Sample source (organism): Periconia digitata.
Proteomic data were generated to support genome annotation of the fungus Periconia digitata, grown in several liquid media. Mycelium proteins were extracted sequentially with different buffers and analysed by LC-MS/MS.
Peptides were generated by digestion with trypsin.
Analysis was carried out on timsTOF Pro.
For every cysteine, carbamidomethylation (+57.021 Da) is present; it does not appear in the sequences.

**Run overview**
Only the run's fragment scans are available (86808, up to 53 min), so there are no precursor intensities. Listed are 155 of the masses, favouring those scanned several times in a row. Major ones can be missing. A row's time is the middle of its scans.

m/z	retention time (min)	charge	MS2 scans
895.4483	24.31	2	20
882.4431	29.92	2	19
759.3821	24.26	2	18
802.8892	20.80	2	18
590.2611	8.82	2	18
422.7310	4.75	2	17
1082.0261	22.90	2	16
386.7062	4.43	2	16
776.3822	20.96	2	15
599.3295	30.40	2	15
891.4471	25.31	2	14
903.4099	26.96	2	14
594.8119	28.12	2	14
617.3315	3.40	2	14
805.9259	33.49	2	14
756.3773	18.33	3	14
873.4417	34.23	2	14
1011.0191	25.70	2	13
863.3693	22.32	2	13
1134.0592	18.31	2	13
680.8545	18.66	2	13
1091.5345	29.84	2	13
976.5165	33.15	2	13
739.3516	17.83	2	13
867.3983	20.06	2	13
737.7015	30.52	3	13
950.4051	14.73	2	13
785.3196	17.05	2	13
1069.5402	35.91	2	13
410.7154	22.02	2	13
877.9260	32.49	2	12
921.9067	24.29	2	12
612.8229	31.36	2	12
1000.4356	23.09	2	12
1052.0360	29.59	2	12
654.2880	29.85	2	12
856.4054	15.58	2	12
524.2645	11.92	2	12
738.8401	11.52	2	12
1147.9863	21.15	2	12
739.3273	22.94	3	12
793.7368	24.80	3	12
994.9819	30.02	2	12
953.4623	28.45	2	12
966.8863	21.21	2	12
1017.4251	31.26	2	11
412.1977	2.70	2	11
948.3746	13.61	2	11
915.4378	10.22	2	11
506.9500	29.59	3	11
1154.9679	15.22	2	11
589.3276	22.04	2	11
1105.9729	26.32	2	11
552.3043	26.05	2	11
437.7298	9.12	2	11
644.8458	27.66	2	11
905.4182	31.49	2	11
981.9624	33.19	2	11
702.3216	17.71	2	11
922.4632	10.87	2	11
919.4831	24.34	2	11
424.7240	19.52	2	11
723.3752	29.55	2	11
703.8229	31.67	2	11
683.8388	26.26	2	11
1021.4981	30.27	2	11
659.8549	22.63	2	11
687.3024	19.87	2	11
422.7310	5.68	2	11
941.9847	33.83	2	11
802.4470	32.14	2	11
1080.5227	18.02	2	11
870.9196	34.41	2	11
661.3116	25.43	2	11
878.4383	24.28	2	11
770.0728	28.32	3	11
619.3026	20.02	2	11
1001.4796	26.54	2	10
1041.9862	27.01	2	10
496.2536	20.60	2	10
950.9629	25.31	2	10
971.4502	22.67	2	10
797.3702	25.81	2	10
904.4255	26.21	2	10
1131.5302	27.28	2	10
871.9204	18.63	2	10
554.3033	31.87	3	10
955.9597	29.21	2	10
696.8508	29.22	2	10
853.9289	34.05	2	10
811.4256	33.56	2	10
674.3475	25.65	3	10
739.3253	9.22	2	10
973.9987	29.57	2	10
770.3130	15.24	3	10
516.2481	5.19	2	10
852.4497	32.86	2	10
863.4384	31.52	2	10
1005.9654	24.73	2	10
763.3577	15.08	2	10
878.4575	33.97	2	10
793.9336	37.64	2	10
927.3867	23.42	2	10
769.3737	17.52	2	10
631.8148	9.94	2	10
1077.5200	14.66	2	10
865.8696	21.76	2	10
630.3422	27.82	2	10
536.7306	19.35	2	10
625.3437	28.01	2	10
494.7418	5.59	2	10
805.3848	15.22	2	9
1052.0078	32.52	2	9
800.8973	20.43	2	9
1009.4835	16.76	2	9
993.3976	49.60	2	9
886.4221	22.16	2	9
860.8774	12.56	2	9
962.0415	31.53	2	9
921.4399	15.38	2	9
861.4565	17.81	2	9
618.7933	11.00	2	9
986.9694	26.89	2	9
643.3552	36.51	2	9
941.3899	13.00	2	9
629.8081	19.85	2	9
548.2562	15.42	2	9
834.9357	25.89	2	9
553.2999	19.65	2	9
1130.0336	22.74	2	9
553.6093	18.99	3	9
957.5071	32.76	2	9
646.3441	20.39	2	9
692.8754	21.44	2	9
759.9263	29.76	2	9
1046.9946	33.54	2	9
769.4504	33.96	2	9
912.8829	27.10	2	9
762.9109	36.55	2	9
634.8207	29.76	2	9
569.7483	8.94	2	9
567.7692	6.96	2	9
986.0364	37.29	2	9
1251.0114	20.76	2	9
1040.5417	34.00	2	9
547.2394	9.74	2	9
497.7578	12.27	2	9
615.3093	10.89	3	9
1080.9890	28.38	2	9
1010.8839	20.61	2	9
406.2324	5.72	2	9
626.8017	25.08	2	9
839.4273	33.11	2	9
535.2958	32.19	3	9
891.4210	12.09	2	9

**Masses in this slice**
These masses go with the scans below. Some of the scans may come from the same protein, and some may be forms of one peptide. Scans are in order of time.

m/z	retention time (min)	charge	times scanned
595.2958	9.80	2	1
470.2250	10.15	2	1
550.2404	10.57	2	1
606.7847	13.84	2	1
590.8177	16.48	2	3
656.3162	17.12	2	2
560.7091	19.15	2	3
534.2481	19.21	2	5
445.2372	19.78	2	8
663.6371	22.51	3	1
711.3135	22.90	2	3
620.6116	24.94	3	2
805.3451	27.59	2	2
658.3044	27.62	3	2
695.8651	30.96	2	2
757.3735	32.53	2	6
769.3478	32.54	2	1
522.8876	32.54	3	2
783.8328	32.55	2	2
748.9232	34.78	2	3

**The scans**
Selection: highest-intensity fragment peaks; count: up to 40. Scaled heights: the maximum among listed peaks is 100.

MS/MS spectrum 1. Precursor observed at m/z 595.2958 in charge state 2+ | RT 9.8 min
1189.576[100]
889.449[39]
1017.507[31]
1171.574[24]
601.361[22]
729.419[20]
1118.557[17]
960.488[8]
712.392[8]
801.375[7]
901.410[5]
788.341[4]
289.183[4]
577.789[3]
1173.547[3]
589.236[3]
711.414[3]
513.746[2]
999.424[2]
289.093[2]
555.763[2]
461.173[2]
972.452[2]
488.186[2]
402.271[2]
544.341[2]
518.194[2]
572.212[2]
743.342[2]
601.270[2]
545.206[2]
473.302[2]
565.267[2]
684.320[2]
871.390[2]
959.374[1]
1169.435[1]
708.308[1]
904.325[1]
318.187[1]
Candidate peptides:
1) ATGACQGAALAAK [high]
From: Pyruvate decarboxylase (PDIGIT_LOCUS11556, A0A9W4UQC2)
Fragment matches:
1189.576[100] ?
889.449[39] y9
1017.507[31] y11
1171.574[24] ?
601.361[22] y7
729.419[20] y8
1118.557[17] y12
960.488[8] y10
712.392[8] y8-NH3
801.375[7] ?
901.410[5] b10
788.341[4] b9
289.183[4] y3
577.789[3] ?
1173.547[3] ?
589.236[3] b6
711.414[3] ?
513.746[2] ?
999.424[2] ?
289.093[2] int. CQ
555.763[2] ?
461.173[2] b5
972.452[2] b11
488.186[2] ?
402.271[2] y4
544.341[2] y6
518.194[2] ?
572.212[2] b6-NH3
743.342[2] ?
601.270[2] ?
545.206[2] ?
473.302[2] y5
565.267[2] ?
684.320[2] ?
871.390[2] ?
959.374[1] ?
1169.435[1] ?
708.308[1] ?
904.325[1] ?
318.187[1] ?

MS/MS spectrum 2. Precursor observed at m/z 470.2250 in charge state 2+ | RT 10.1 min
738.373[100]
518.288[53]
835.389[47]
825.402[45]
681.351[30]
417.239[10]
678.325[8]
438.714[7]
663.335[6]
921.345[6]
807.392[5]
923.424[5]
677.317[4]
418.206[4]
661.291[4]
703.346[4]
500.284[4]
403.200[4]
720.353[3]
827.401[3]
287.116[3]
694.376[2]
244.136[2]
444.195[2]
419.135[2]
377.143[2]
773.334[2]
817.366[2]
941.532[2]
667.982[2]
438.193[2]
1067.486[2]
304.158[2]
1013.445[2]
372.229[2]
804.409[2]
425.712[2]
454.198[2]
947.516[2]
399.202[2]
Candidate peptides:
1) NSGYTIER [high]
From: Pyruvate decarboxylase (PDIGIT_LOCUS11556, A0A9W4UQC2)
Fragment matches:
738.373[100] y6
518.288[53] y4
835.389[47] ?
825.402[45] y7
681.351[30] y5
417.239[10] y3
678.325[8] ?
438.714[7] ?
663.335[6] y5-H2O
921.345[6] ?
807.392[5] y7-H2O
923.424[5] ?
677.317[4] ?
418.206[4] ?
661.291[4] ?
703.346[4] ?
500.284[4] y4-H2O
403.200[4] ?
720.353[3] y6-H2O
827.401[3] ?
287.116[3] ?
694.376[2] ?
244.136[2] ?
444.195[2] ?
419.135[2] ?
377.143[2] ?
773.334[2] ?
817.366[2] ?
941.532[2] ?
667.982[2] ?
438.193[2] ?
1067.486[2] ?
304.158[2] y2
1013.445[2] ?
372.229[2] ?
804.409[2] ?
425.712[2] ?
454.198[2] ?
947.516[2] ?
399.202[2] ?

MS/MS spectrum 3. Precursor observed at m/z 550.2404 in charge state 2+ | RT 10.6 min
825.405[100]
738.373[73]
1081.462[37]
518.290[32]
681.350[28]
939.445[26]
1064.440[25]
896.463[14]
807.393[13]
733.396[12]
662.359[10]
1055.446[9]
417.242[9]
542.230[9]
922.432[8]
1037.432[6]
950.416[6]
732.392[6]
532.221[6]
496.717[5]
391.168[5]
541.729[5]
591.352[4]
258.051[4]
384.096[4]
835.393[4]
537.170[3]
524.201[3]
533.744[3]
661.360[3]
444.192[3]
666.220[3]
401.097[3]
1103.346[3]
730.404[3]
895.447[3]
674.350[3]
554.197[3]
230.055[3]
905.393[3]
Compared with scan 2, the neutral mass is about 160.03 Da heavier. Shared peaks include that scan's y3, y4, y5, y6 and y7.
Candidate peptides:
1) CNSGYTIER [high]
From: Pyruvate decarboxylase (PDIGIT_LOCUS11556, A0A9W4UQC2)
Fragment matches:
825.405[100] y7
738.373[73] y6
1081.462[37] ?
518.290[32] y4
681.350[28] y5
939.445[26] y8
1064.440[25] ?
896.463[14] ?
807.393[13] y7-H2O
733.396[12] ?
662.359[10] ?
1055.446[9] ?
417.242[9] y3
542.230[9] ?
922.432[8] ?
1037.432[6] ?
950.416[6] ?
732.392[6] ?
532.221[6] ?
496.717[5] ?
391.168[5] ?
541.729[5] parent-NH3++
591.352[4] ?
258.051[4] b2-NH3
384.096[4] ?
835.393[4] ?
537.170[3] ?
524.201[3] ?
533.744[3] ?
661.360[3] ?
444.192[3] ?
666.220[3] b6-NH3
401.097[3] ?
1103.346[3] ?
730.404[3] ?
895.447[3] ?
674.350[3] ?
554.197[3] ?
230.055[3] ?
905.393[3] ?

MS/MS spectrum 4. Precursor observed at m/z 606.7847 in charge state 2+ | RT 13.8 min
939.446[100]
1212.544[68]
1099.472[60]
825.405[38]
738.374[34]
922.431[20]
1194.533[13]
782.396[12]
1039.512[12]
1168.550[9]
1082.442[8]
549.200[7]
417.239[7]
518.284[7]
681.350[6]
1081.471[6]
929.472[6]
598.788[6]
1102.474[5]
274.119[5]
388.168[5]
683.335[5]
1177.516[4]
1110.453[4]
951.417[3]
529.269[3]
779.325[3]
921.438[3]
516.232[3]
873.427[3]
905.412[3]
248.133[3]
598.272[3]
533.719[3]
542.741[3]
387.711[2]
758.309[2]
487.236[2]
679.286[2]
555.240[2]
Compared with scan 3, the neutral mass is about 113.09 Da heavier. The peaks in common include that scan's y3, y4, y5, y6, y7 and y8.
Candidate peptides:
1) LCNSGYTIER [high]
From: Pyruvate decarboxylase (PDIGIT_LOCUS11556, A0A9W4UQC2)
Fragment matches:
939.446[100] y8
1212.544[68] ?
1099.472[60] y9
825.405[38] y7
738.374[34] y6
922.431[20] y8-NH3
1194.533[13] ?
782.396[12] ?
1039.512[12] ?
1168.550[9] ?
1082.442[8] y9-NH3
549.200[7] ?
417.239[7] y3
518.284[7] y4
681.350[6] y5
1081.471[6] y9-H2O
929.472[6] ?
598.788[6] ?
1102.474[5] ?
274.119[5] b2
388.168[5] b3
683.335[5] ?
1177.516[4] ?
1110.453[4] ?
951.417[3] ?
529.269[3] ?
779.325[3] ?
921.438[3] y8-H2O
516.232[3] ?
873.427[3] ?
905.412[3] ?
248.133[3] ?
598.272[3] parent-NH3++
533.719[3] ?
542.741[3] ?
387.711[2] ?
758.309[2] ?
487.236[2] ?
679.286[2] ?
555.240[2] ?

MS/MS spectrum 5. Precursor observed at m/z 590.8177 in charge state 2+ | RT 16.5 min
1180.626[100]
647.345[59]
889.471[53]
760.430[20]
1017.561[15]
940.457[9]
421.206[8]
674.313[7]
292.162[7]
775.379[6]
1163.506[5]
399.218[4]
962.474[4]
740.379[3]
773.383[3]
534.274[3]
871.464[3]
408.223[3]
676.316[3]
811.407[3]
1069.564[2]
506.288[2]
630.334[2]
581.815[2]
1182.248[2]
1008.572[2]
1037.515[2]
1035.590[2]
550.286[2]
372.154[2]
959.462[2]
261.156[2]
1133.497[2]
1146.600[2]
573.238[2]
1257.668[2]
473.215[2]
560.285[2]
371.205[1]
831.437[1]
Candidate peptides:
1) YKELPAAFGGK [high]
From: Pyruvate decarboxylase (PDIGIT_LOCUS11556, A0A9W4UQC2)
Fragment matches:
1180.626[100] parent
647.345[59] y7
889.471[53] y9
760.430[20] y8
1017.561[15] y10
940.457[9] ?
421.206[8] b3
674.313[7] ?
292.162[7] b2
775.379[6] ?
1163.506[5] ?
399.218[4] ?
962.474[4] ?
740.379[3] ?
773.383[3] ?
534.274[3] ?
871.464[3] y9-H2O
408.223[3] y4
676.316[3] ?
811.407[3] ?
1069.564[2] ?
506.288[2] ?
630.334[2] y7-NH3
581.815[2] parent-H2O++
1182.248[2] ?
1008.572[2] ?
1037.515[2] ?
1035.590[2] ?
550.286[2] y6
372.154[2] ?
959.462[2] ?
261.156[2] y3
1133.497[2] ?
1146.600[2] ?
573.238[2] ?
1257.668[2] ?
473.215[2] ?
560.285[2] ?
371.205[1] ?
831.437[1] ?

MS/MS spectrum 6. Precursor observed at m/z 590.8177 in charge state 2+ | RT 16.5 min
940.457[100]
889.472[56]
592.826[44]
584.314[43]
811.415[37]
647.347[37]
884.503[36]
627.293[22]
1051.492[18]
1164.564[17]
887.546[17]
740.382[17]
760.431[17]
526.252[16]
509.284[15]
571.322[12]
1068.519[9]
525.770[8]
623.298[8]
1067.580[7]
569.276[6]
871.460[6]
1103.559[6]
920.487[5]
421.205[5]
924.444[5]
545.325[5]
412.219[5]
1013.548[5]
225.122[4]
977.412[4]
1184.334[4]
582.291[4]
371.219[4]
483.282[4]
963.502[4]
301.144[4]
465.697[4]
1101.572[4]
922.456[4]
Same precursor as scan 5 and at about the same time. Shared peaks include scan 5's b3, y7, y8 and y9.
Candidate peptides:
1) YKELPAAFGGK [high]
From: Pyruvate decarboxylase (PDIGIT_LOCUS11556, A0A9W4UQC2)
Fragment matches:
940.457[100] ?
889.472[56] y9
592.826[44] ?
584.314[43] ?
811.415[37] ?
647.347[37] y7
884.503[36] ?
627.293[22] ?
1051.492[18] ?
1164.564[17] ?
887.546[17] ?
740.382[17] ?
760.431[17] y8
526.252[16] ?
509.284[15] y10++
571.322[12] ?
1068.519[9] ?
525.770[8] ?
623.298[8] ?
1067.580[7] ?
569.276[6] ?
871.460[6] y9-H2O
1103.559[6] ?
920.487[5] b8
421.205[5] b3
924.444[5] ?
545.325[5] ?
412.219[5] ?
1013.548[5] ?
225.122[4] ?
977.412[4] ?
1184.334[4] ?
582.291[4] ?
371.219[4] ?
483.282[4] ?
963.502[4] ?
301.144[4] ?
465.697[4] ?
1101.572[4] ?
922.456[4] ?
Probably mixed in: IQEAIDTYTK (2+), giving y5 627.293, y6 740.382, y7 811.415, y8 940.457, y9 1068.519

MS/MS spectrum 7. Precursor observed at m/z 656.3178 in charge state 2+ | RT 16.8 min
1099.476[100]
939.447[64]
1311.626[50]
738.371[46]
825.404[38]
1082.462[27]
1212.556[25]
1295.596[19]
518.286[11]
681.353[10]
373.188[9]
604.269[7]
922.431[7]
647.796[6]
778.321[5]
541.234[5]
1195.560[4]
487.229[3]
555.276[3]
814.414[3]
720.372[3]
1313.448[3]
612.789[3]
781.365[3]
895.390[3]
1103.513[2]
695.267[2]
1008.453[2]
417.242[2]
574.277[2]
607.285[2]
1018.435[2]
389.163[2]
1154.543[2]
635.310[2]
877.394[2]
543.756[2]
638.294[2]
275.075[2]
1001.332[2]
Relative to scan 4, the neutral mass is about 99.07 Da heavier. Shared peaks include that scan's y3, y4, y5, y6, y7, y8 and y9. Moved by the same mass: scan 4's b2 to 373.188 (b3 here), b3 to 487.229 (b4 here).
Candidate peptides:
1) VLCNSGYTIER [high]
From: Pyruvate decarboxylase (PDIGIT_LOCUS11556, A0A9W4UQC2)
Fragment matches:
1099.476[100] y9
939.447[64] y8
1311.626[50] parent
738.371[46] y6
825.404[38] y7
1082.462[27] ?
1212.556[25] y10
1295.596[19] ?
518.286[11] y4
681.353[10] y5
373.188[9] b3
604.269[7] ?
922.431[7] ?
647.796[6] ?
778.321[5] ?
541.234[5] y9-H2O++
1195.560[4] ?
487.229[3] b4
555.276[3] ?
814.414[3] ?
720.372[3] ?
1313.448[3] ?
612.789[3] ?
781.365[3] ?
895.390[3] b8
1103.513[2] ?
695.267[2] ?
1008.453[2] ?
417.242[2] y3
574.277[2] ?
607.285[2] ?
1018.435[2] ?
389.163[2] ?
1154.543[2] ?
635.310[2] ?
877.394[2] ?
543.756[2] ?
638.294[2] ?
275.075[2] ?
1001.332[2] ?

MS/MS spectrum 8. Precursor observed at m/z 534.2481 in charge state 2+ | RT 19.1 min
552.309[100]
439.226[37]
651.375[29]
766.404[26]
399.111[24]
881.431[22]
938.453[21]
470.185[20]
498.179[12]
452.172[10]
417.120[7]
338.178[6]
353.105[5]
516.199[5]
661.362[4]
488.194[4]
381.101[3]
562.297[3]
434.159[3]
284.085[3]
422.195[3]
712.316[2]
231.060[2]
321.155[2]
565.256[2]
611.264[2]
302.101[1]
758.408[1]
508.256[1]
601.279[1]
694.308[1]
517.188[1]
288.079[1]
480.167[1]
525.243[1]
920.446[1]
Candidate peptides:
1) EGDDVLTYR [high]
From: Pyruvate decarboxylase (PDIGIT_LOCUS11556, A0A9W4UQC2)
Fragment matches:
552.309[100] y4
439.226[37] y3
651.375[29] y5
766.404[26] y6
399.111[24] b4-H2O
881.431[22] y7
938.453[21] y8
470.185[20] ?
498.179[12] b5-H2O
452.172[10] ?
417.120[7] b4
338.178[6] y2
353.105[5] ?
516.199[5] b5
661.362[4] ?
488.194[4] a5
381.101[3] ?
562.297[3] ?
434.159[3] ?
284.085[3] b3-H2O
422.195[3] y3-NH3
712.316[2] b7-H2O
231.060[2] int. DD
321.155[2] y2-NH3
565.256[2] ?
611.264[2] b6-H2O
302.101[1] b3
758.408[1] ?
508.256[1] ?
601.279[1] ?
694.308[1] ?
517.188[1] ?
288.079[1] int. GDD
480.167[1] ?
525.243[1] parent-H2O++
920.446[1] y8-H2O

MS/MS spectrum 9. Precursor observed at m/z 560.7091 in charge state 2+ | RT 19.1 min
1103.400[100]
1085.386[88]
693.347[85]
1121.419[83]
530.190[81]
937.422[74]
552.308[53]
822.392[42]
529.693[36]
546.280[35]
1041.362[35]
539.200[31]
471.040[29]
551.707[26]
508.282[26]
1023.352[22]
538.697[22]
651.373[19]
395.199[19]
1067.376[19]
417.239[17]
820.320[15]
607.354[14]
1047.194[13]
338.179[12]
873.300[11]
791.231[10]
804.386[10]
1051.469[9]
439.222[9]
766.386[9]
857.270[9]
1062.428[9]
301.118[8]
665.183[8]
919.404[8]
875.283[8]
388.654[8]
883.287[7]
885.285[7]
Candidate peptides:
1) EGDDVLTYR + an iron(III) ion in place of three protons (+52.911 Da) (site open) [low]
From: Pyruvate decarboxylase (PDIGIT_LOCUS11556, A0A9W4UQC2), if the peptide is right
Fragment matches:
1103.400[100] ?
1085.386[88] ?
693.347[85] ?
1121.419[83] ?
530.190[81] ?
937.422[74] ?
552.308[53] y4
822.392[42] ?
529.693[36] ?
546.280[35] ?
1041.362[35] ?
539.200[31] ?
471.040[29] ?
551.707[26] parent-H2O++
508.282[26] ?
1023.352[22] ?
538.697[22] ?
651.373[19] y5
395.199[19] ?
1067.376[19] ?
417.239[17] ?
820.320[15] ?
607.354[14] ?
1047.194[13] ?
338.179[12] y2
873.300[11] ?
791.231[10] ?
804.386[10] ?
1051.469[9] ?
439.222[9] y3
766.386[9] ?
857.270[9] ?
1062.428[9] ?
301.118[8] ?
665.183[8] ?
919.404[8] ?
875.283[8] ?
388.654[8] ?
883.287[7] ?
885.285[7] ?

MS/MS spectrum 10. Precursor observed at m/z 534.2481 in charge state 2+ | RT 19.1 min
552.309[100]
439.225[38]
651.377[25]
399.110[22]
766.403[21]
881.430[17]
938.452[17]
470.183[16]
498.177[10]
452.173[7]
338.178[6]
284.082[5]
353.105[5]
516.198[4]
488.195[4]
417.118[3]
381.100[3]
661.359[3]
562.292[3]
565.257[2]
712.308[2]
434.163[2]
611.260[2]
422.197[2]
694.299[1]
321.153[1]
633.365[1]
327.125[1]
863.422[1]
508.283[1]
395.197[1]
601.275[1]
The same precursor as scan 8 and at about the same time. Shared peaks include scan 8's b4, y2, y3, y4, y5, y6, y7 and y8.
Candidate peptides:
1) EGDDVLTYR [high]
From: Pyruvate decarboxylase (PDIGIT_LOCUS11556, A0A9W4UQC2)
Fragment matches:
552.309[100] y4
439.225[38] y3
651.377[25] y5
399.110[22] b4-H2O
766.403[21] y6
881.430[17] y7
938.452[17] y8
470.183[16] ?
498.177[10] b5-H2O
452.173[7] ?
338.178[6] y2
284.082[5] b3-H2O
353.105[5] ?
516.198[4] ?
488.195[4] ?
417.118[3] b4
381.100[3] ?
661.359[3] ?
562.292[3] ?
565.257[2] ?
712.308[2] b7-H2O
434.163[2] ?
611.260[2] b6-H2O
422.197[2] y3-NH3
694.299[1] ?
321.153[1] y2-NH3
633.365[1] y5-H2O
327.125[1] ?
863.422[1] y7-H2O
508.283[1] ?
395.197[1] ?
601.275[1] ?

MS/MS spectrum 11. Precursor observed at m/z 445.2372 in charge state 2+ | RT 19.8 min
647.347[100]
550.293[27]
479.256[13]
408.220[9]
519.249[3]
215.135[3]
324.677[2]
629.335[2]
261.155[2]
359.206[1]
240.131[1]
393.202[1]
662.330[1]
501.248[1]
Against scan 5, the neutral mass is about 291.16 Da lighter. The peaks in common include scan 5's y3, y4, y6 and y7.
Candidate peptides:
1) ELPAAFGGK [high]
From: Pyruvate decarboxylase (PDIGIT_LOCUS11556, A0A9W4UQC2)
Fragment matches:
647.347[100] y7
550.293[27] y6
479.256[13] y5
408.220[9] y4
519.249[3] ?
215.135[3] a2
324.677[2] ?
629.335[2] b6
261.155[2] y3
359.206[1] ?
240.131[1] y5++
393.202[1] b4-H2O
662.330[1] ?
501.248[1] ?

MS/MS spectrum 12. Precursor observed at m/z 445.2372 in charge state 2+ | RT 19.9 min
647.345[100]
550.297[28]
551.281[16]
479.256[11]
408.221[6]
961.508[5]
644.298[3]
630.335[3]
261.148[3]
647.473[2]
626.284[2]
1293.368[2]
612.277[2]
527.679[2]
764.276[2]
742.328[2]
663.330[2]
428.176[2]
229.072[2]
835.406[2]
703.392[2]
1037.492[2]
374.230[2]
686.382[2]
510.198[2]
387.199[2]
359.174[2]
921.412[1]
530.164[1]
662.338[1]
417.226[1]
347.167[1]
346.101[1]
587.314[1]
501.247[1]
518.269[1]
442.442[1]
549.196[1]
Same precursor as scan 11 and at about the same time. Shared peaks include scan 11's y4, y5, y6 and y7.
Candidate peptides:
1) ELPAAFGGK [high]
From: Pyruvate decarboxylase (PDIGIT_LOCUS11556, A0A9W4UQC2)
Fragment matches:
647.345[100] y7
550.297[28] y6
551.281[16] ?
479.256[11] y5
408.221[6] y4
961.508[5] ?
644.298[3] ?
630.335[3] y7-NH3
261.148[3] ?
647.473[2] ?
626.284[2] ?
1293.368[2] ?
612.277[2] ?
527.679[2] ?
764.276[2] ?
742.328[2] ?
663.330[2] ?
428.176[2] ?
229.072[2] ?
835.406[2] ?
703.392[2] ?
1037.492[2] ?
374.230[2] ?
686.382[2] ?
510.198[2] ?
387.199[2] ?
359.174[2] ?
921.412[1] ?
530.164[1] ?
662.338[1] ?
417.226[1] ?
347.167[1] ?
346.101[1] ?
587.314[1] ?
501.247[1] int. PAAFGG
518.269[1] ?
442.442[1] ?
549.196[1] ?

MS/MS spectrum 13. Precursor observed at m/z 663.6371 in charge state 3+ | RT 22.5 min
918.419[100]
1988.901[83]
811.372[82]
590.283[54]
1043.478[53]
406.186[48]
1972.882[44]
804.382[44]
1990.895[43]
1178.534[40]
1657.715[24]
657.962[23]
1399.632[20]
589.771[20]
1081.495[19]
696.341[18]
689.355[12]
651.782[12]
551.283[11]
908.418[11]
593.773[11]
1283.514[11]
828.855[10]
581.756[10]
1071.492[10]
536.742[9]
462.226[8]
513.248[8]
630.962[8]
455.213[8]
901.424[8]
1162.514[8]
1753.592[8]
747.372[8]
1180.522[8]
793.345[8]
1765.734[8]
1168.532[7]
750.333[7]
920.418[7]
Candidate peptides:
1) LIHGM[Oxidation]QDPYNDVQEWK [high]
From: Pyruvate decarboxylase (PDIGIT_LOCUS11556, A0A9W4UQC2)
Fragment matches:
918.419[100] y7
1988.901[83] parent
811.372[82] b7
590.283[54] y4
1043.478[53] ?
406.186[48] b7++
1972.882[44] ?
804.382[44] y6
1990.895[43] ?
1178.534[40] y9
1657.715[24] ?
657.962[23] parent-NH3+++
1399.632[20] b12
589.771[20] y9++
1081.495[19] y8
696.341[18] b6
689.355[12] y5
651.782[12] ?
551.283[11] ?
908.418[11] b8
593.773[11] ?
1283.514[11] b11-NH3
828.855[10] b14++
581.756[10] ?
1071.492[10] b9
536.742[9] ?
462.226[8] y3
513.248[8] ?
630.962[8] ?
455.213[8] ?
901.424[8] ?
1162.514[8] ?
1753.592[8] ?
747.372[8] b7-CH4SO
1180.522[8] ?
793.345[8] b7-H2O
1765.734[8] ?
1168.532[7] ?
750.333[7] ?
920.418[7] ?

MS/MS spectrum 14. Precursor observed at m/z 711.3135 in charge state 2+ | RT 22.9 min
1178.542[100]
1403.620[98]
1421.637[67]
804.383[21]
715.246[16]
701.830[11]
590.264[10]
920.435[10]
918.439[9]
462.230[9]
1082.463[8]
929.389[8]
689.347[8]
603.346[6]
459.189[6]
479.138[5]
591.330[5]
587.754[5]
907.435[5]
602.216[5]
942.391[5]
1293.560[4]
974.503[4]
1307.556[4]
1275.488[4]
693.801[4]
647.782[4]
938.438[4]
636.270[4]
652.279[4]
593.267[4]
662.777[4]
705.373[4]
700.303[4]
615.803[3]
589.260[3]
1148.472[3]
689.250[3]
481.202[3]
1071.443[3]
Relative to scan 13, this peptide measures about 567.28 Da lighter. The peaks in common include scan 13's y3, y5, y6, y7 and y9.
Candidate peptides:
1) QDPYNDVQEWK [high]
From: Pyruvate decarboxylase (PDIGIT_LOCUS11556, A0A9W4UQC2)
Fragment matches:
1178.542[100] y9
1403.620[98] ?
1421.637[67] ?
804.383[21] y6
715.246[16] ?
701.830[11] ?
590.264[10] ?
920.435[10] ?
918.439[9] y7
462.230[9] y3
1082.463[8] ?
929.389[8] ?
689.347[8] y5
603.346[6] ?
459.189[6] ?
479.138[5] ?
591.330[5] ?
587.754[5] ?
907.435[5] ?
602.216[5] ?
942.391[5] b8-H2O
1293.560[4] y10
974.503[4] ?
1307.556[4] ?
1275.488[4] ?
693.801[4] ?
647.782[4] ?
938.438[4] ?
636.270[4] ?
652.279[4] ?
593.267[4] ?
662.777[4] ?
705.373[4] ?
700.303[4] ?
615.803[3] ?
589.260[3] int. PYNDV
1148.472[3] ?
689.250[3] ?
481.202[3] ?
1071.443[3] b9-H2O

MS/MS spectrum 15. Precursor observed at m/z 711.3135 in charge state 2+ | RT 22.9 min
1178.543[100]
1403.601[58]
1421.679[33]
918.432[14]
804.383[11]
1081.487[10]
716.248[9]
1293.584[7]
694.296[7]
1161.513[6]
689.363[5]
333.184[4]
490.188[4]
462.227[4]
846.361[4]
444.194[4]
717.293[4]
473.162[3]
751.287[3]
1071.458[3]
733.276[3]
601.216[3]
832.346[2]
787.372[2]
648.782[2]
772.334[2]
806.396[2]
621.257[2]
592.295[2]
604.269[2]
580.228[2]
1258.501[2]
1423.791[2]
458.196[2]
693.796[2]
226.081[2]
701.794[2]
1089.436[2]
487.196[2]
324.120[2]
The same precursor as scan 14 and at about the same time. Shared peaks include scan 14's y3, y5, y6, y7, y9 and y10.
Candidate peptides:
1) QDPYNDVQEWK [high]
From: Pyruvate decarboxylase (PDIGIT_LOCUS11556, A0A9W4UQC2)
Fragment matches:
1178.543[100] y9
1403.601[58] ?
1421.679[33] ?
918.432[14] y7
804.383[11] y6
1081.487[10] y8
716.248[9] b6-NH3
1293.584[7] y10
694.296[7] ?
1161.513[6] y9-NH3
689.363[5] y5
333.184[4] ?
490.188[4] int. DPYN
462.227[4] y3
846.361[4] ?
444.194[4] ?
717.293[4] ?
473.162[3] ?
751.287[3] ?
1071.458[3] b9-H2O
733.276[3] b6
601.216[3] b5-NH3
832.346[2] b7
787.372[2] y6-NH3
648.782[2] ?
772.334[2] ?
806.396[2] ?
621.257[2] ?
592.295[2] ?
604.269[2] ?
580.228[2] ?
1258.501[2] b10-NH3
1423.791[2] ?
458.196[2] ?
693.796[2] ?
226.081[2] b2-H2O
701.794[2] ?
1089.436[2] b9
487.196[2] ?
324.120[2] b3-NH3

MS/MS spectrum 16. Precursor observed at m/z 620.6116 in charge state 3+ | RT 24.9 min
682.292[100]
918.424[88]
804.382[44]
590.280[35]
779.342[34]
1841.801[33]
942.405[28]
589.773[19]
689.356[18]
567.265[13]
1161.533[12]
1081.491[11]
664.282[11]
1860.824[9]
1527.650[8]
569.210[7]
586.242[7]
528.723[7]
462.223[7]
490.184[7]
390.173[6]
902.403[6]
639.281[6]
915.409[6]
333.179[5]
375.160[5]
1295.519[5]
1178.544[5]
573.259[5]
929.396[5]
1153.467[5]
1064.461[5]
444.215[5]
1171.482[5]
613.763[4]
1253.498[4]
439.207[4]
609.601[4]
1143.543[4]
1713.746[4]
Compared with scan 14, this peptide measures about 438.20 Da heavier. Recurring here: scan 14's y3, y5, y6, y7 and y9.
Candidate peptides:
1) IHGMQDPYNDVQEWK [high]
From: Pyruvate decarboxylase (PDIGIT_LOCUS11556, A0A9W4UQC2)
Fragment matches:
682.292[100] b6
918.424[88] y7
804.382[44] y6
590.280[35] y4
779.342[34] b7
1841.801[33] ?
942.405[28] b8
589.773[19] y9++
689.356[18] y5
567.265[13] b5
1161.533[12] ?
1081.491[11] y8
664.282[11] b6-H2O
1860.824[9] ?
1527.650[8] b13
569.210[7] ?
586.242[7] b10++
528.723[7] b9++
462.223[7] y3
490.184[7] ?
390.173[6] b7++
902.403[6] ?
639.281[6] ?
915.409[6] ?
333.179[5] ?
375.160[5] int. PYN
1295.519[5] ?
1178.544[5] y9
573.259[5] y4-NH3
929.396[5] ?
1153.467[5] b10-H2O
1064.461[5] y8-NH3
444.215[5] y3-H2O
1171.482[5] b10
613.763[4] ?
1253.498[4] b11-NH3
439.207[4] b4
609.601[4] ?
1143.543[4] ?
1713.746[4] b14

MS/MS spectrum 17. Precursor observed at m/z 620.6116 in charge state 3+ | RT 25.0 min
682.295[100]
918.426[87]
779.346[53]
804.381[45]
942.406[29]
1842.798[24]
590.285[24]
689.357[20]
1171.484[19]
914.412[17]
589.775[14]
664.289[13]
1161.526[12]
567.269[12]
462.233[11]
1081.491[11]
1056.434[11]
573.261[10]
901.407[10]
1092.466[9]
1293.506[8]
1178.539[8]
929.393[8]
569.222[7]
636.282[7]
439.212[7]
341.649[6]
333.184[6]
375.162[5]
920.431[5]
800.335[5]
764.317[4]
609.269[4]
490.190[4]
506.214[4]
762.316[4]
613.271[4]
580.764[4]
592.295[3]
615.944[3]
Same precursor as scan 16 and at about the same time. The peaks in common include that scan's y3, y4, y5, y6, y7, y8, y9 and y9++.
Candidate peptides:
1) IHGMQDPYNDVQEWK [high]
From: Pyruvate decarboxylase (PDIGIT_LOCUS11556, A0A9W4UQC2)
Fragment matches:
682.295[100] b6
918.426[87] y7
779.346[53] b7
804.381[45] y6
942.406[29] b8
1842.798[24] ?
590.285[24] y4
689.357[20] y5
1171.484[19] b10
914.412[17] a8
589.775[14] y9++
664.289[13] b6-H2O
1161.526[12] y9-NH3
567.269[12] b5
462.233[11] y3
1081.491[11] y8
1056.434[11] ?
573.261[10] y4-NH3
901.407[10] y7-NH3
1092.466[9] ?
1293.506[8] ?
1178.539[8] y9
929.393[8] ?
569.222[7] ?
636.282[7] ?
439.212[7] b4
341.649[6] b6++
333.184[6] ?
375.162[5] int. PYN
920.431[5] ?
800.335[5] ?
764.317[4] b13++
609.269[4] ?
490.190[4] int. DPYN
506.214[4] ?
762.316[4] b7-NH3
613.271[4] ?
580.764[4] y9-H2O++
592.295[3] ?
615.944[3] ?

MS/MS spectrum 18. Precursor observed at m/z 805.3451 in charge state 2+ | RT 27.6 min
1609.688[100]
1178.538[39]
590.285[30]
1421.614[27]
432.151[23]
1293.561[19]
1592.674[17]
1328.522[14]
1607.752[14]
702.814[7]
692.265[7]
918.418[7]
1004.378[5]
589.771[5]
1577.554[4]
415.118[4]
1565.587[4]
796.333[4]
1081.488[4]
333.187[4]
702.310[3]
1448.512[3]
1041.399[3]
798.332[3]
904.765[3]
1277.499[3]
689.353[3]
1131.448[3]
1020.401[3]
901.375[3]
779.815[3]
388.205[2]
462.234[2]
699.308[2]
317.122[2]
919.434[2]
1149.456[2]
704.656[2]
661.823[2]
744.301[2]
Relative to scan 14, the neutral mass is about 188.06 Da heavier. Shared peaks include that scan's y3, y5, y7, y9 and y10.
Candidate peptides:
1) GMQDPYNDVQEWK [high]
From: Pyruvate decarboxylase (PDIGIT_LOCUS11556, A0A9W4UQC2)
Fragment matches:
1609.688[100] parent
1178.538[39] y9
590.285[30] y4
1421.614[27] y11
432.151[23] b4
1293.561[19] y10
1592.674[17] ?
1328.522[14] ?
1607.752[14] ?
702.814[7] ?
692.265[7] b6
918.418[7] y7
1004.378[5] ?
589.771[5] y9++
1577.554[4] ?
415.118[4] b4-NH3
1565.587[4] ?
796.333[4] parent-H2O++
1081.488[4] y8
333.187[4] y2
702.310[3] y11-H2O++
1448.512[3] ?
1041.399[3] ?
798.332[3] ?
904.765[3] ?
1277.499[3] b11
689.353[3] y5
1131.448[3] ?
1020.401[3] b9
901.375[3] ?
779.815[3] ?
388.205[2] ?
462.234[2] y3
699.308[2] ?
317.122[2] b3
919.434[2] ?
1149.456[2] ?
704.656[2] ?
661.823[2] ?
744.301[2] ?

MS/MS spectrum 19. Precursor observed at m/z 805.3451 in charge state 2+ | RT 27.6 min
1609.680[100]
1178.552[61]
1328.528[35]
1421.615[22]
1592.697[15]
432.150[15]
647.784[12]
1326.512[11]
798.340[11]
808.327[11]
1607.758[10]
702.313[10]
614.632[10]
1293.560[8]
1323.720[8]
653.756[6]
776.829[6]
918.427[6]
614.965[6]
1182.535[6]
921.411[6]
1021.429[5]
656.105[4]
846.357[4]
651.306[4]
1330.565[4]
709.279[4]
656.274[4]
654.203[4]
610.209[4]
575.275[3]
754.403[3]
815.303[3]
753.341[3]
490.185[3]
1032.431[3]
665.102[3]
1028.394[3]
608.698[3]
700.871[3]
Same precursor as scan 18 and at about the same time. The peaks in common include scan 18's b4, y7, y9, y10 and y11.
Candidate peptides:
1) GMQDPYNDVQEWK [fairly high]
From: Pyruvate decarboxylase (PDIGIT_LOCUS11556, A0A9W4UQC2)
Fragment matches:
1609.680[100] parent
1178.552[61] y9
1328.528[35] ?
1421.615[22] y11
1592.697[15] ?
432.150[15] b4
647.784[12] ?
1326.512[11] ?
798.340[11] ?
808.327[11] ?
1607.758[10] ?
702.313[10] y11-H2O++
614.632[10] ?
1293.560[8] y10
1323.720[8] ?
653.756[6] ?
776.829[6] y12++
918.427[6] y7
614.965[6] ?
1182.535[6] ?
921.411[6] ?
1021.429[5] ?
656.105[4] ?
846.357[4] ?
651.306[4] ?
1330.565[4] ?
709.279[4] ?
656.274[4] ?
654.203[4] ?
610.209[4] ?
575.275[3] ?
754.403[3] ?
815.303[3] ?
753.341[3] ?
490.185[3] int. DPYN
1032.431[3] ?
665.102[3] ?
1028.394[3] ?
608.698[3] ?
700.871[3] ?

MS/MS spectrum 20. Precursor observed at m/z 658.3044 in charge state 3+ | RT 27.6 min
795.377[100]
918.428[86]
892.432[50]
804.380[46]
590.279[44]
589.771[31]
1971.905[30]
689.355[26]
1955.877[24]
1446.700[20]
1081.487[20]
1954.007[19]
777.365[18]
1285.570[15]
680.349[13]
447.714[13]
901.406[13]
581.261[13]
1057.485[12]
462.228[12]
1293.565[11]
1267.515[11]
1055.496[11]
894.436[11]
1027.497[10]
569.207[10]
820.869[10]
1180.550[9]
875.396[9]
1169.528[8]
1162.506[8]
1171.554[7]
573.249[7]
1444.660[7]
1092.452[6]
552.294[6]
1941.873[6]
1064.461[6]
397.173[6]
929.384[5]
Compared with scan 13, the neutral mass is about 16.00 Da lighter. Recurring here: that scan's y3, y4, y5, y6, y7, y8 and y9++. Moved by the same mass, divided by the ion's charge: that scan's b6 to 680.349, b7 to 795.377, b8 to 892.432, b9 to 1055.496, b14++ to 820.869.
Candidate peptides:
1) LIHGMQDPYNDVQEWK [high]
From: Pyruvate decarboxylase (PDIGIT_LOCUS11556, A0A9W4UQC2)
Fragment matches:
795.377[100] b7
918.428[86] y7
892.432[50] b8
804.380[46] y6
590.279[44] y4
589.771[31] y9++
1971.905[30] ?
689.355[26] y5
1955.877[24] ?
1446.700[20] ?
1081.487[20] y8
1954.007[19] ?
777.365[18] b7-H2O
1285.570[15] ?
680.349[13] b6
447.714[13] ?
901.406[13] y7-NH3
581.261[13] y9-NH3++
1057.485[12] ?
462.228[12] y3
1293.565[11] y10
1267.515[11] b11-NH3
1055.496[11] b9
894.436[11] ?
1027.497[10] a9
569.207[10] ?
820.869[10] b14++
1180.550[9] ?
875.396[9] b8-NH3
1169.528[8] b10
1162.506[8] ?
1171.554[7] ?
573.249[7] ?
1444.660[7] ?
1092.452[6] ?
552.294[6] b5
1941.873[6] ?
1064.461[6] y8-NH3
397.173[6] ?
929.384[5] ?

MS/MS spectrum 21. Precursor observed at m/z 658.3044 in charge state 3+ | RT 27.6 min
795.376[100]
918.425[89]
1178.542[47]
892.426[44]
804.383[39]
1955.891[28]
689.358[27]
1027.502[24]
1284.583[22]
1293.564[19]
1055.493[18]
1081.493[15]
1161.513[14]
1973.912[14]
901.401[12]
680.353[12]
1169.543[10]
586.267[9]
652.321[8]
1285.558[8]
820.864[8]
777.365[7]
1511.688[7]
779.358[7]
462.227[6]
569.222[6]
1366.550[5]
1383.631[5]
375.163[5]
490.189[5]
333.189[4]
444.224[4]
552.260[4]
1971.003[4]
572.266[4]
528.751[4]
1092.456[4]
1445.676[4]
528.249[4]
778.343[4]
The same precursor as scan 20 and at about the same time. Recurring here: scan 20's b10, b14++, y3, y5, y6, y7, y8 and y10.
Candidate peptides:
1) LIHGMQDPYNDVQEWK [high]
From: Pyruvate decarboxylase (PDIGIT_LOCUS11556, A0A9W4UQC2)
Fragment matches:
795.376[100] b7
918.425[89] y7
1178.542[47] y9
892.426[44] b8
804.383[39] y6
1955.891[28] ?
689.358[27] y5
1027.502[24] a9
1284.583[22] ?
1293.564[19] y10
1055.493[18] b9
1081.493[15] y8
1161.513[14] y9-NH3
1973.912[14] ?
901.401[12] y7-NH3
680.353[12] b6
1169.543[10] b10
586.267[9] ?
652.321[8] ?
1285.558[8] ?
820.864[8] b14++
777.365[7] b7-H2O
1511.688[7] b13
779.358[7] ?
462.227[6] y3
569.222[6] ?
1366.550[5] ?
1383.631[5] b12
375.163[5] int. PYN
490.189[5] int. DPYN
333.189[4] y2
444.224[4] y3-H2O
552.260[4] ?
1971.003[4] ?
572.266[4] ?
528.751[4] b9++ isotope
1092.456[4] ?
1445.676[4] ?
528.249[4] b9++
778.343[4] b7-NH3

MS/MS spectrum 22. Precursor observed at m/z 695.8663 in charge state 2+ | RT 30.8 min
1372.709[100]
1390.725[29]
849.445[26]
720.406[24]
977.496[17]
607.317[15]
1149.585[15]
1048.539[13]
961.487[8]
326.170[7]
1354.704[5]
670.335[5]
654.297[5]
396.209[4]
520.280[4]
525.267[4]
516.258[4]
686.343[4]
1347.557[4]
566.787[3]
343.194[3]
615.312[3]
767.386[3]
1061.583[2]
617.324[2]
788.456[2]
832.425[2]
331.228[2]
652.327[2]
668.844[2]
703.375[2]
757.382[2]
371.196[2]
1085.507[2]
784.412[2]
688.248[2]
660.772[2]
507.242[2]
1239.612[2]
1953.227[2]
Candidate peptides:
1) QLTAQELSTMIR [high]
From: Pyruvate decarboxylase (PDIGIT_LOCUS11556, A0A9W4UQC2)
Fragment matches:
1372.709[100] ?
1390.725[29] parent
849.445[26] y7
720.406[24] y6
977.496[17] y8
607.317[15] y5
1149.585[15] y10
1048.539[13] y9
961.487[8] ?
326.170[7] b3-NH3
1354.704[5] ?
670.335[5] ?
654.297[5] b6-NH3
396.209[4] ?
520.280[4] y4
525.267[4] b5-NH3
516.258[4] y9-NH3++
686.343[4] ?
1347.557[4] ?
566.787[3] y10-NH3++
343.194[3] b3
615.312[3] ?
767.386[3] b7-NH3
1061.583[2] ?
617.324[2] ?
788.456[2] ?
832.425[2] y7-NH3
331.228[2] ?
652.327[2] ?
668.844[2] ?
703.375[2] y6-NH3
757.382[2] ?
371.196[2] ?
1085.507[2] b10-H2O
784.412[2] b7
688.248[2] ?
660.772[2] ?
507.242[2] ?
1239.612[2] ?
1953.227[2] ?

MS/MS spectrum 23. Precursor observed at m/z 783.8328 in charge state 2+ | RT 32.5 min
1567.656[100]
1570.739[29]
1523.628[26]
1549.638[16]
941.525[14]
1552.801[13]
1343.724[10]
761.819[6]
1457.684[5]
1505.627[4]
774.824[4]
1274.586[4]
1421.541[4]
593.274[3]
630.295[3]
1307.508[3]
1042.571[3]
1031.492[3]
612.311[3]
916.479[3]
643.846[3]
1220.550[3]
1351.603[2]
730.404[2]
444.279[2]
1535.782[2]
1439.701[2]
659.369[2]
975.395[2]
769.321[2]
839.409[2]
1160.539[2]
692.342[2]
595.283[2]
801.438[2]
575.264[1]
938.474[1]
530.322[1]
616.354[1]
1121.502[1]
Candidate peptides:
1) LFADEVFVSEETK with an iron(III) ion in place of three protons (+52.911 Da) (unlocalised) [low]
From: Pyruvate decarboxylase (PDIGIT_LOCUS11556, A0A9W4UQC2), if the peptide is right
Fragment matches:
1567.656[100] ?
1570.739[29] ?
1523.628[26] ?
1549.638[16] ?
941.525[14] ?
1552.801[13] ?
1343.724[10] ?
761.819[6] ?
1457.684[5] ?
1505.627[4] ?
774.824[4] parent-H2O++
1274.586[4] ?
1421.541[4] ?
593.274[3] y5
630.295[3] ?
1307.508[3] ?
1042.571[3] ?
1031.492[3] ?
612.311[3] ?
916.479[3] ?
643.846[3] ?
1220.550[3] ?
1351.603[2] ?
730.404[2] ?
444.279[2] ?
1535.782[2] ?
1439.701[2] ?
659.369[2] ?
975.395[2] ?
769.321[2] ?
839.409[2] y7
1160.539[2] ?
692.342[2] y6
595.283[2] ?
801.438[2] ?
575.264[1] y5-H2O
938.474[1] y8
530.322[1] ?
616.354[1] ?
1121.502[1] ?

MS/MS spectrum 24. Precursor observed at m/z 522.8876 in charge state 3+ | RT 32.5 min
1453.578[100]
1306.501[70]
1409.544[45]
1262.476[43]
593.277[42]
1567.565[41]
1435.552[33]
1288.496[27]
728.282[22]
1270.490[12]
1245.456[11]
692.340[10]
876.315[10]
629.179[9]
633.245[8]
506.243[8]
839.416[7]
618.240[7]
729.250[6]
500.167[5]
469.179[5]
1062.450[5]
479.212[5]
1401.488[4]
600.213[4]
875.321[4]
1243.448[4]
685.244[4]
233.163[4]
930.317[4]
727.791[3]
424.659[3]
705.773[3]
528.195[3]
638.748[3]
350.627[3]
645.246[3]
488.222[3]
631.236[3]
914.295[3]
Candidate peptides:
1) LFADEVFVSEETK with an iron(III) ion in place of three protons (+52.911 Da); the site is not settled [fairly high]
From: Pyruvate decarboxylase (PDIGIT_LOCUS11556, A0A9W4UQC2)
Fragment matches:
1453.578[100] y12
1306.501[70] y11
1409.544[45] ?
1262.476[43] ?
593.277[42] y5
1567.565[41] ?
1435.552[33] y12-H2O
1288.496[27] y11-H2O
728.282[22] ?
1270.490[12] ?
1245.456[11] ?
692.340[10] y6
876.315[10] ?
629.179[9] b5
633.245[8] ?
506.243[8] y4
839.416[7] y7
618.240[7] y10++
729.250[6] ?
500.167[5] ?
469.179[5] ?
1062.450[5] ?
479.212[5] ?
1401.488[4] ?
600.213[4] ?
875.321[4] b7
1243.448[4] ?
685.244[4] ?
233.163[4] a2
930.317[4] ?
727.791[3] ?
424.659[3] ?
705.773[3] ?
528.195[3] ?
638.748[3] ?
350.627[3] ?
645.246[3] y11-NH3++
488.222[3] ?
631.236[3] ?
914.295[3] ?

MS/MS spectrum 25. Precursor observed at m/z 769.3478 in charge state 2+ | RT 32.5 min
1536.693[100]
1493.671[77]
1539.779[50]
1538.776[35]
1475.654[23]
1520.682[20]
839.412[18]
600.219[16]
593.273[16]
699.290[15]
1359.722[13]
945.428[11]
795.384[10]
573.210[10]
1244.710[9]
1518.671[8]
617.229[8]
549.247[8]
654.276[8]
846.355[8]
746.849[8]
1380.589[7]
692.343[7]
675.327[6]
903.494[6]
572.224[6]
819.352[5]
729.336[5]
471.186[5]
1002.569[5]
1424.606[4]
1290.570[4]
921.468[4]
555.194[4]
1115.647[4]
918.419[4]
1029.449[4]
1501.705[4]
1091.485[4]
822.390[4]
Compared with scan 24, the neutral mass is about 28.96 Da lighter. Shared peaks include that scan's y5, y6 and y7. Moved by the same mass: scan 24's b5 to 600.219, b7 to 846.355, y12 to 1424.606.
Candidate peptides:
1) LFADEVFVSEETK, carrying an aluminium ion in place of three protons (+23.958 Da) at an undetermined site [fairly high]
From: Pyruvate decarboxylase (PDIGIT_LOCUS11556, A0A9W4UQC2)
Fragment matches:
1536.693[100] ?
1493.671[77] ?
1539.779[50] ?
1538.776[35] ?
1475.654[23] ?
1520.682[20] ?
839.412[18] y7
600.219[16] b5
593.273[16] y5
699.290[15] b6
1359.722[13] ?
945.428[11] b8
795.384[10] ?
573.210[10] ?
1244.710[9] ?
1518.671[8] ?
617.229[8] ?
549.247[8] ?
654.276[8] ?
846.355[8] b7
746.849[8] ?
1380.589[7] ?
692.343[7] y6
675.327[6] y6-NH3
903.494[6] ?
572.224[6] a5
819.352[5] ?
729.336[5] ?
471.186[5] ?
1002.569[5] ?
1424.606[4] y12
1290.570[4] ?
921.468[4] y8-NH3
555.194[4] ?
1115.647[4] ?
918.419[4] ?
1029.449[4] ?
1501.705[4] ?
1091.485[4] y9
822.390[4] y7-NH3

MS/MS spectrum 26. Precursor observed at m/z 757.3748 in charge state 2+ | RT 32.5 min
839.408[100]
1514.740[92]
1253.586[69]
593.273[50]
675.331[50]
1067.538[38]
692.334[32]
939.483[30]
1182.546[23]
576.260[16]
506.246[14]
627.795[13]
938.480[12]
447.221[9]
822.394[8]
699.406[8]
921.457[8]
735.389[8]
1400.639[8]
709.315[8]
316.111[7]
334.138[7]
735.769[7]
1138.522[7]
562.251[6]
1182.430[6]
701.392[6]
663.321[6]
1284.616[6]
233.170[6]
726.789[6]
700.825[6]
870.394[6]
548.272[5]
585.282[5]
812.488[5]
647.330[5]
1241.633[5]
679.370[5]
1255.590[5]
Relative to scan 25, this peptide measures about 23.95 Da lighter. Shared peaks include that scan's y5, y6 and y7. Moved by the same mass: scan 25's b5 to 576.260, b6 to 675.331, b7 to 822.394, y9 to 1067.538, y12 to 1400.639.
Candidate peptides:
1) LFADEVFVSEETK [high]
From: Pyruvate decarboxylase (PDIGIT_LOCUS11556, A0A9W4UQC2)
Fragment matches:
839.408[100] y7
1514.740[92] ?
1253.586[69] y11
593.273[50] y5
675.331[50] b6
1067.538[38] y9
692.334[32] y6
939.483[30] ?
1182.546[23] y10
576.260[16] b5
506.246[14] y4
627.795[13] ?
938.480[12] y8
447.221[9] b4
822.394[8] b7
699.406[8] ?
921.457[8] b8
735.389[8] ?
1400.639[8] y12
709.315[8] ?
316.111[7] int. ADE
334.138[7] int. FAD
735.769[7] ?
1138.522[7] ?
562.251[6] ?
1182.430[6] ?
701.392[6] ?
663.321[6] ?
1284.616[6] ?
233.170[6] ?
726.789[6] ?
700.825[6] y12++
870.394[6] ?
548.272[5] ?
585.282[5] ?
812.488[5] ?
647.330[5] a6
1241.633[5] ?
679.370[5] ?
1255.590[5] ?

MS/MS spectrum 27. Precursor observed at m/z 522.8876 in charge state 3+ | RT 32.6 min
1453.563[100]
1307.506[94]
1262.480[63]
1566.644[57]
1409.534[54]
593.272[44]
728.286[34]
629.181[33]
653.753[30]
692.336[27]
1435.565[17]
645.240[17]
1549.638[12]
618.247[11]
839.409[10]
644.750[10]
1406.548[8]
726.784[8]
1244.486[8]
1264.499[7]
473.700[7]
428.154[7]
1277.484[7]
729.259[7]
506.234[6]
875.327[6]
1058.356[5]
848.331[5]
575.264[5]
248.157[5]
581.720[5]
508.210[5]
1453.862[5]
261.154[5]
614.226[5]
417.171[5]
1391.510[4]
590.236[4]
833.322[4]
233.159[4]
The same precursor as scan 24 and at about the same time. A modification may sit on another residue here, which would move the fragments between the two sites. The peaks in common include scan 24's b5, b7, y5, y6, y7, y10++ and y12.
Candidate peptides:
1) LFADEVFVSEETK + an iron(III) ion in place of three protons (+52.911 Da) (site open) [fairly high]
From: Pyruvate decarboxylase (PDIGIT_LOCUS11556, A0A9W4UQC2)
Fragment matches:
1453.563[100] y12
1307.506[94] ?
1262.480[63] ?
1566.644[57] parent
1409.534[54] ?
593.272[44] y5
728.286[34] ?
629.181[33] b5
653.753[30] y11++
692.336[27] y6
1435.565[17] y12-H2O
645.240[17] y11-NH3++
1549.638[12] ?
618.247[11] y10++
839.409[10] y7
644.750[10] y11-H2O++
1406.548[8] ?
726.784[8] ?
1244.486[8] ?
1264.499[7] ?
473.700[7] ?
428.154[7] ?
1277.484[7] ?
729.259[7] ?
506.234[6] ?
875.327[6] b7
1058.356[5] ?
848.331[5] ?
575.264[5] y5-H2O
248.157[5] y2
581.720[5] ?
508.210[5] ?
1453.862[5] ?
261.154[5] ?
614.226[5] ?
417.171[5] ?
1391.510[4] ?
590.236[4] ?
833.322[4] ?
233.159[4] ?

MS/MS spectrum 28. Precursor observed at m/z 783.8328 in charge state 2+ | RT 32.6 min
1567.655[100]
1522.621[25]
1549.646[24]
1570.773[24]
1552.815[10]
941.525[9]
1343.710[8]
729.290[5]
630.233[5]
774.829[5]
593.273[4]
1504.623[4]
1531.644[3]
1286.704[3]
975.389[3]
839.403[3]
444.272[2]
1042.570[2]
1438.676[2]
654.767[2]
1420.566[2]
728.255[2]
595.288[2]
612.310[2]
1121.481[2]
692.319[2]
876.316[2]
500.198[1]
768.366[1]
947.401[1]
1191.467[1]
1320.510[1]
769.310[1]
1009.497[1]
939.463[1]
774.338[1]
Candidate peptides:
1) LFADEVFVSEETK + an iron(III) ion in place of three protons (+52.911 Da) (site open) [very low]
From: Pyruvate decarboxylase (PDIGIT_LOCUS11556, A0A9W4UQC2), if the peptide is right
Fragment matches:
1567.655[100] ?
1522.621[25] ?
1549.646[24] ?
1570.773[24] ?
1552.815[10] ?
941.525[9] ?
1343.710[8] ?
729.290[5] ?
630.233[5] ?
774.829[5] parent-H2O++
593.273[4] y5
1504.623[4] ?
1531.644[3] ?
1286.704[3] ?
975.389[3] ?
839.403[3] y7
444.272[2] ?
1042.570[2] ?
1438.676[2] ?
654.767[2] ?
1420.566[2] b12
728.255[2] b6
595.288[2] ?
612.310[2] ?
1121.481[2] ?
692.319[2] ?
876.316[2] ?
500.198[1] ?
768.366[1] ?
947.401[1] ?
1191.467[1] ?
1320.510[1] ?
769.310[1] ?
1009.497[1] ?
939.463[1] ?
774.338[1] ?

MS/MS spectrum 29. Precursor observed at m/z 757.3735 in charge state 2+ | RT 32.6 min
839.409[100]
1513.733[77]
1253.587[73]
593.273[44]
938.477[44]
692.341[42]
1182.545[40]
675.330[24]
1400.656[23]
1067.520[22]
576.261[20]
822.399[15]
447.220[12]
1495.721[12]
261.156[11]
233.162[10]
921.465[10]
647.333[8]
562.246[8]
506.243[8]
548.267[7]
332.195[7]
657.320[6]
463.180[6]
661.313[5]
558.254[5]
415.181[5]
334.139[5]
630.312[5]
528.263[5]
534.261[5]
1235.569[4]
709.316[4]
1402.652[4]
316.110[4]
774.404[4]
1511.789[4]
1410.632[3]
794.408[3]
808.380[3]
The same precursor as scan 26 and at about the same time. The peaks in common include scan 26's y5, y6, y7, y8, y9, y10, y11 and y12.
Candidate peptides:
1) LFADEVFVSEETK [high]
From: Pyruvate decarboxylase (PDIGIT_LOCUS11556, A0A9W4UQC2)
Fragment matches:
839.409[100] y7
1513.733[77] parent
1253.587[73] y11
593.273[44] y5
938.477[44] y8
692.341[42] y6
1182.545[40] y10
675.330[24] b6
1400.656[23] y12
1067.520[22] y9
576.261[20] b5
822.399[15] b7
447.220[12] b4
1495.721[12] ?
261.156[11] b2
233.162[10] a2
921.465[10] b8
647.333[8] a6
562.246[8] ?
506.243[8] y4
548.267[7] a5
332.195[7] b3
657.320[6] b6-H2O
463.180[6] int. FADE
661.313[5] ?
558.254[5] b5-H2O
415.181[5] int. ADEV
334.139[5] int. FAD
630.312[5] ?
528.263[5] ?
534.261[5] y9++
1235.569[4] y11-H2O
709.316[4] ?
1402.652[4] ?
316.110[4] int. ADE
774.404[4] ?
1511.789[4] ?
1410.632[3] ?
794.408[3] a7
808.380[3] ?

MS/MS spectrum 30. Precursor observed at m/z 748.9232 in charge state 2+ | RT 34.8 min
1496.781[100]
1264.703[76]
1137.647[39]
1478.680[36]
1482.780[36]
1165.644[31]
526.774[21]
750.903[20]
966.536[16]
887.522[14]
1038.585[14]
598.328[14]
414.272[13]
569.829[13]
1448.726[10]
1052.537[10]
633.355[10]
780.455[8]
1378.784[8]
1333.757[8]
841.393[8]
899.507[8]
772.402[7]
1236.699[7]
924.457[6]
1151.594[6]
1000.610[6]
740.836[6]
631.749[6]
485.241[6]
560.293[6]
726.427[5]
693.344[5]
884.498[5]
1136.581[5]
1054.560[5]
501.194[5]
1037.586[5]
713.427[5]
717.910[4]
Candidate peptides:
1) LGQWLKPNDIVIT [high]
From: Pyruvate decarboxylase (PDIGIT_LOCUS11556, A0A9W4UQC2)
Fragment matches:
1496.781[100] ?
1264.703[76] b11
1137.647[39] ?
1478.680[36] ?
1482.780[36] ?
1165.644[31] b10
526.774[21] b9++
750.903[20] ?
966.536[16] ?
887.522[14] ?
1038.585[14] ?
598.328[14] b5
414.272[13] ?
569.829[13] ?
1448.726[10] ?
1052.537[10] b9
633.355[10] ?
780.455[8] ?
1378.784[8] ?
1333.757[8] ?
841.393[8] ?
899.507[8] y8
772.402[7] ?
1236.699[7] a11
924.457[6] ?
1151.594[6] ?
1000.610[6] ?
740.836[6] ?
631.749[6] ?
485.241[6] b4
560.293[6] ?
726.427[5] b6
693.344[5] ?
884.498[5] ?
1136.581[5] ?
1054.560[5] ?
501.194[5] ?
1037.586[5] ?
713.427[5] ?
717.910[4] ?

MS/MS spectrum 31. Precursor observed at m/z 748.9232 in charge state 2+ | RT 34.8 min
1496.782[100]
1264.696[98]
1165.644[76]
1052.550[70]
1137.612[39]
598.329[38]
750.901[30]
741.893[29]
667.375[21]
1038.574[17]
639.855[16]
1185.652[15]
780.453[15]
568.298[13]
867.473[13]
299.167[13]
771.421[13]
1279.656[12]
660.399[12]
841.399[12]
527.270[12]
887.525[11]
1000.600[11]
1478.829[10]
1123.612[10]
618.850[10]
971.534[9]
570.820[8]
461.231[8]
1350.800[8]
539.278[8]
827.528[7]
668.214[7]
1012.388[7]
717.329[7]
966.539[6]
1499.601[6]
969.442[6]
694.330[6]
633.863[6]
Same precursor as scan 30 and at about the same time. Recurring here: that scan's b5, b9, b10 and b11.
Candidate peptides:
1) LGQWLKPNDIVIT [high]
From: Pyruvate decarboxylase (PDIGIT_LOCUS11556, A0A9W4UQC2)
Fragment matches:
1496.782[100] ?
1264.696[98] b11
1165.644[76] b10
1052.550[70] b9
1137.612[39] ?
598.329[38] b5
750.901[30] ?
741.893[29] ?
667.375[21] ?
1038.574[17] ?
639.855[16] ?
1185.652[15] ?
780.453[15] ?
568.298[13] ?
867.473[13] ?
299.167[13] b3
771.421[13] y7
1279.656[12] ?
660.399[12] ?
841.399[12] ?
527.270[12] ?
887.525[11] ?
1000.600[11] ?
1478.829[10] ?
1123.612[10] ?
618.850[10] ?
971.534[9] ?
570.820[8] ?
461.231[8] ?
1350.800[8] ?
539.278[8] int. PNDIV
827.528[7] ?
668.214[7] ?
1012.388[7] ?
717.329[7] ?
966.539[6] ?
1499.601[6] ?
969.442[6] ?
694.330[6] ?
633.863[6] ?

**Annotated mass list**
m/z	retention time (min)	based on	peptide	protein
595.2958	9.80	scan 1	ATGACQGAALAAK	Pyruvate decarboxylase (A0A9W4UQC2)
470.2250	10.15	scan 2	NSGYTIER	Pyruvate decarboxylase (A0A9W4UQC2)
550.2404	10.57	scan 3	CNSGYTIER	Pyruvate decarboxylase (A0A9W4UQC2)
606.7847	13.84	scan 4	LCNSGYTIER	Pyruvate decarboxylase (A0A9W4UQC2)
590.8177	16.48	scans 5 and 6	YKELPAAFGGK	Pyruvate decarboxylase (A0A9W4UQC2)
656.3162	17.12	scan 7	VLCNSGYTIER	Pyruvate decarboxylase (A0A9W4UQC2)
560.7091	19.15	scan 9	EGDDVLTYR with an iron(III) ion in place of three protons (+52.911 Da); the site is not settled (only a guess)	Pyruvate decarboxylase (A0A9W4UQC2), if the peptide is right
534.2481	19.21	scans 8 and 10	EGDDVLTYR	Pyruvate decarboxylase (A0A9W4UQC2)
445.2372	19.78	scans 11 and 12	ELPAAFGGK	Pyruvate decarboxylase (A0A9W4UQC2)
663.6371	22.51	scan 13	LIHGM[Oxidation]QDPYNDVQEWK	Pyruvate decarboxylase (A0A9W4UQC2)
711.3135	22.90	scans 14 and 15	QDPYNDVQEWK	Pyruvate decarboxylase (A0A9W4UQC2)
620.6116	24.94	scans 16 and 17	IHGMQDPYNDVQEWK	Pyruvate decarboxylase (A0A9W4UQC2)
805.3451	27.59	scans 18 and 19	GMQDPYNDVQEWK	Pyruvate decarboxylase (A0A9W4UQC2)
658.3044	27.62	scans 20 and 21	LIHGMQDPYNDVQEWK	Pyruvate decarboxylase (A0A9W4UQC2)
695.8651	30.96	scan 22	QLTAQELSTMIR	Pyruvate decarboxylase (A0A9W4UQC2)
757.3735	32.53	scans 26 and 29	LFADEVFVSEETK	Pyruvate decarboxylase (A0A9W4UQC2)
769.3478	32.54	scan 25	LFADEVFVSEETK with an aluminium ion in place of three protons (+23.958 Da) (unlocalised)	Pyruvate decarboxylase (A0A9W4UQC2)
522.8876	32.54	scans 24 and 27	LFADEVFVSEETK with an iron(III) ion in place of three protons (+52.911 Da) (unlocalised)	Pyruvate decarboxylase (A0A9W4UQC2)
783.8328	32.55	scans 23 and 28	LFADEVFVSEETK + an iron(III) ion in place of three protons (+52.911 Da) (site open) (only a guess)	Pyruvate decarboxylase (A0A9W4UQC2), if the peptide is right
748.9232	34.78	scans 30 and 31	LGQWLKPNDIVIT	Pyruvate decarboxylase (A0A9W4UQC2)

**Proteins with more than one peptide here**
- Scans 1, 2, 3, 4, 5, 6, 7, 8, 10, 11, 12, 13, 14, 15, 16, 17, 18, 19, 20, 21, 22, 24, 25, 26, 27, 29, 30 and 31: 15 peptides of Pyruvate decarboxylase (PDIGIT_LOCUS11556, A0A9W4UQC2). These scans cover residues 382-394, 426-438, 456-467, 476-522 and 532-544 of its 574 residues. Scans 9, 23 and 28 may belong here too.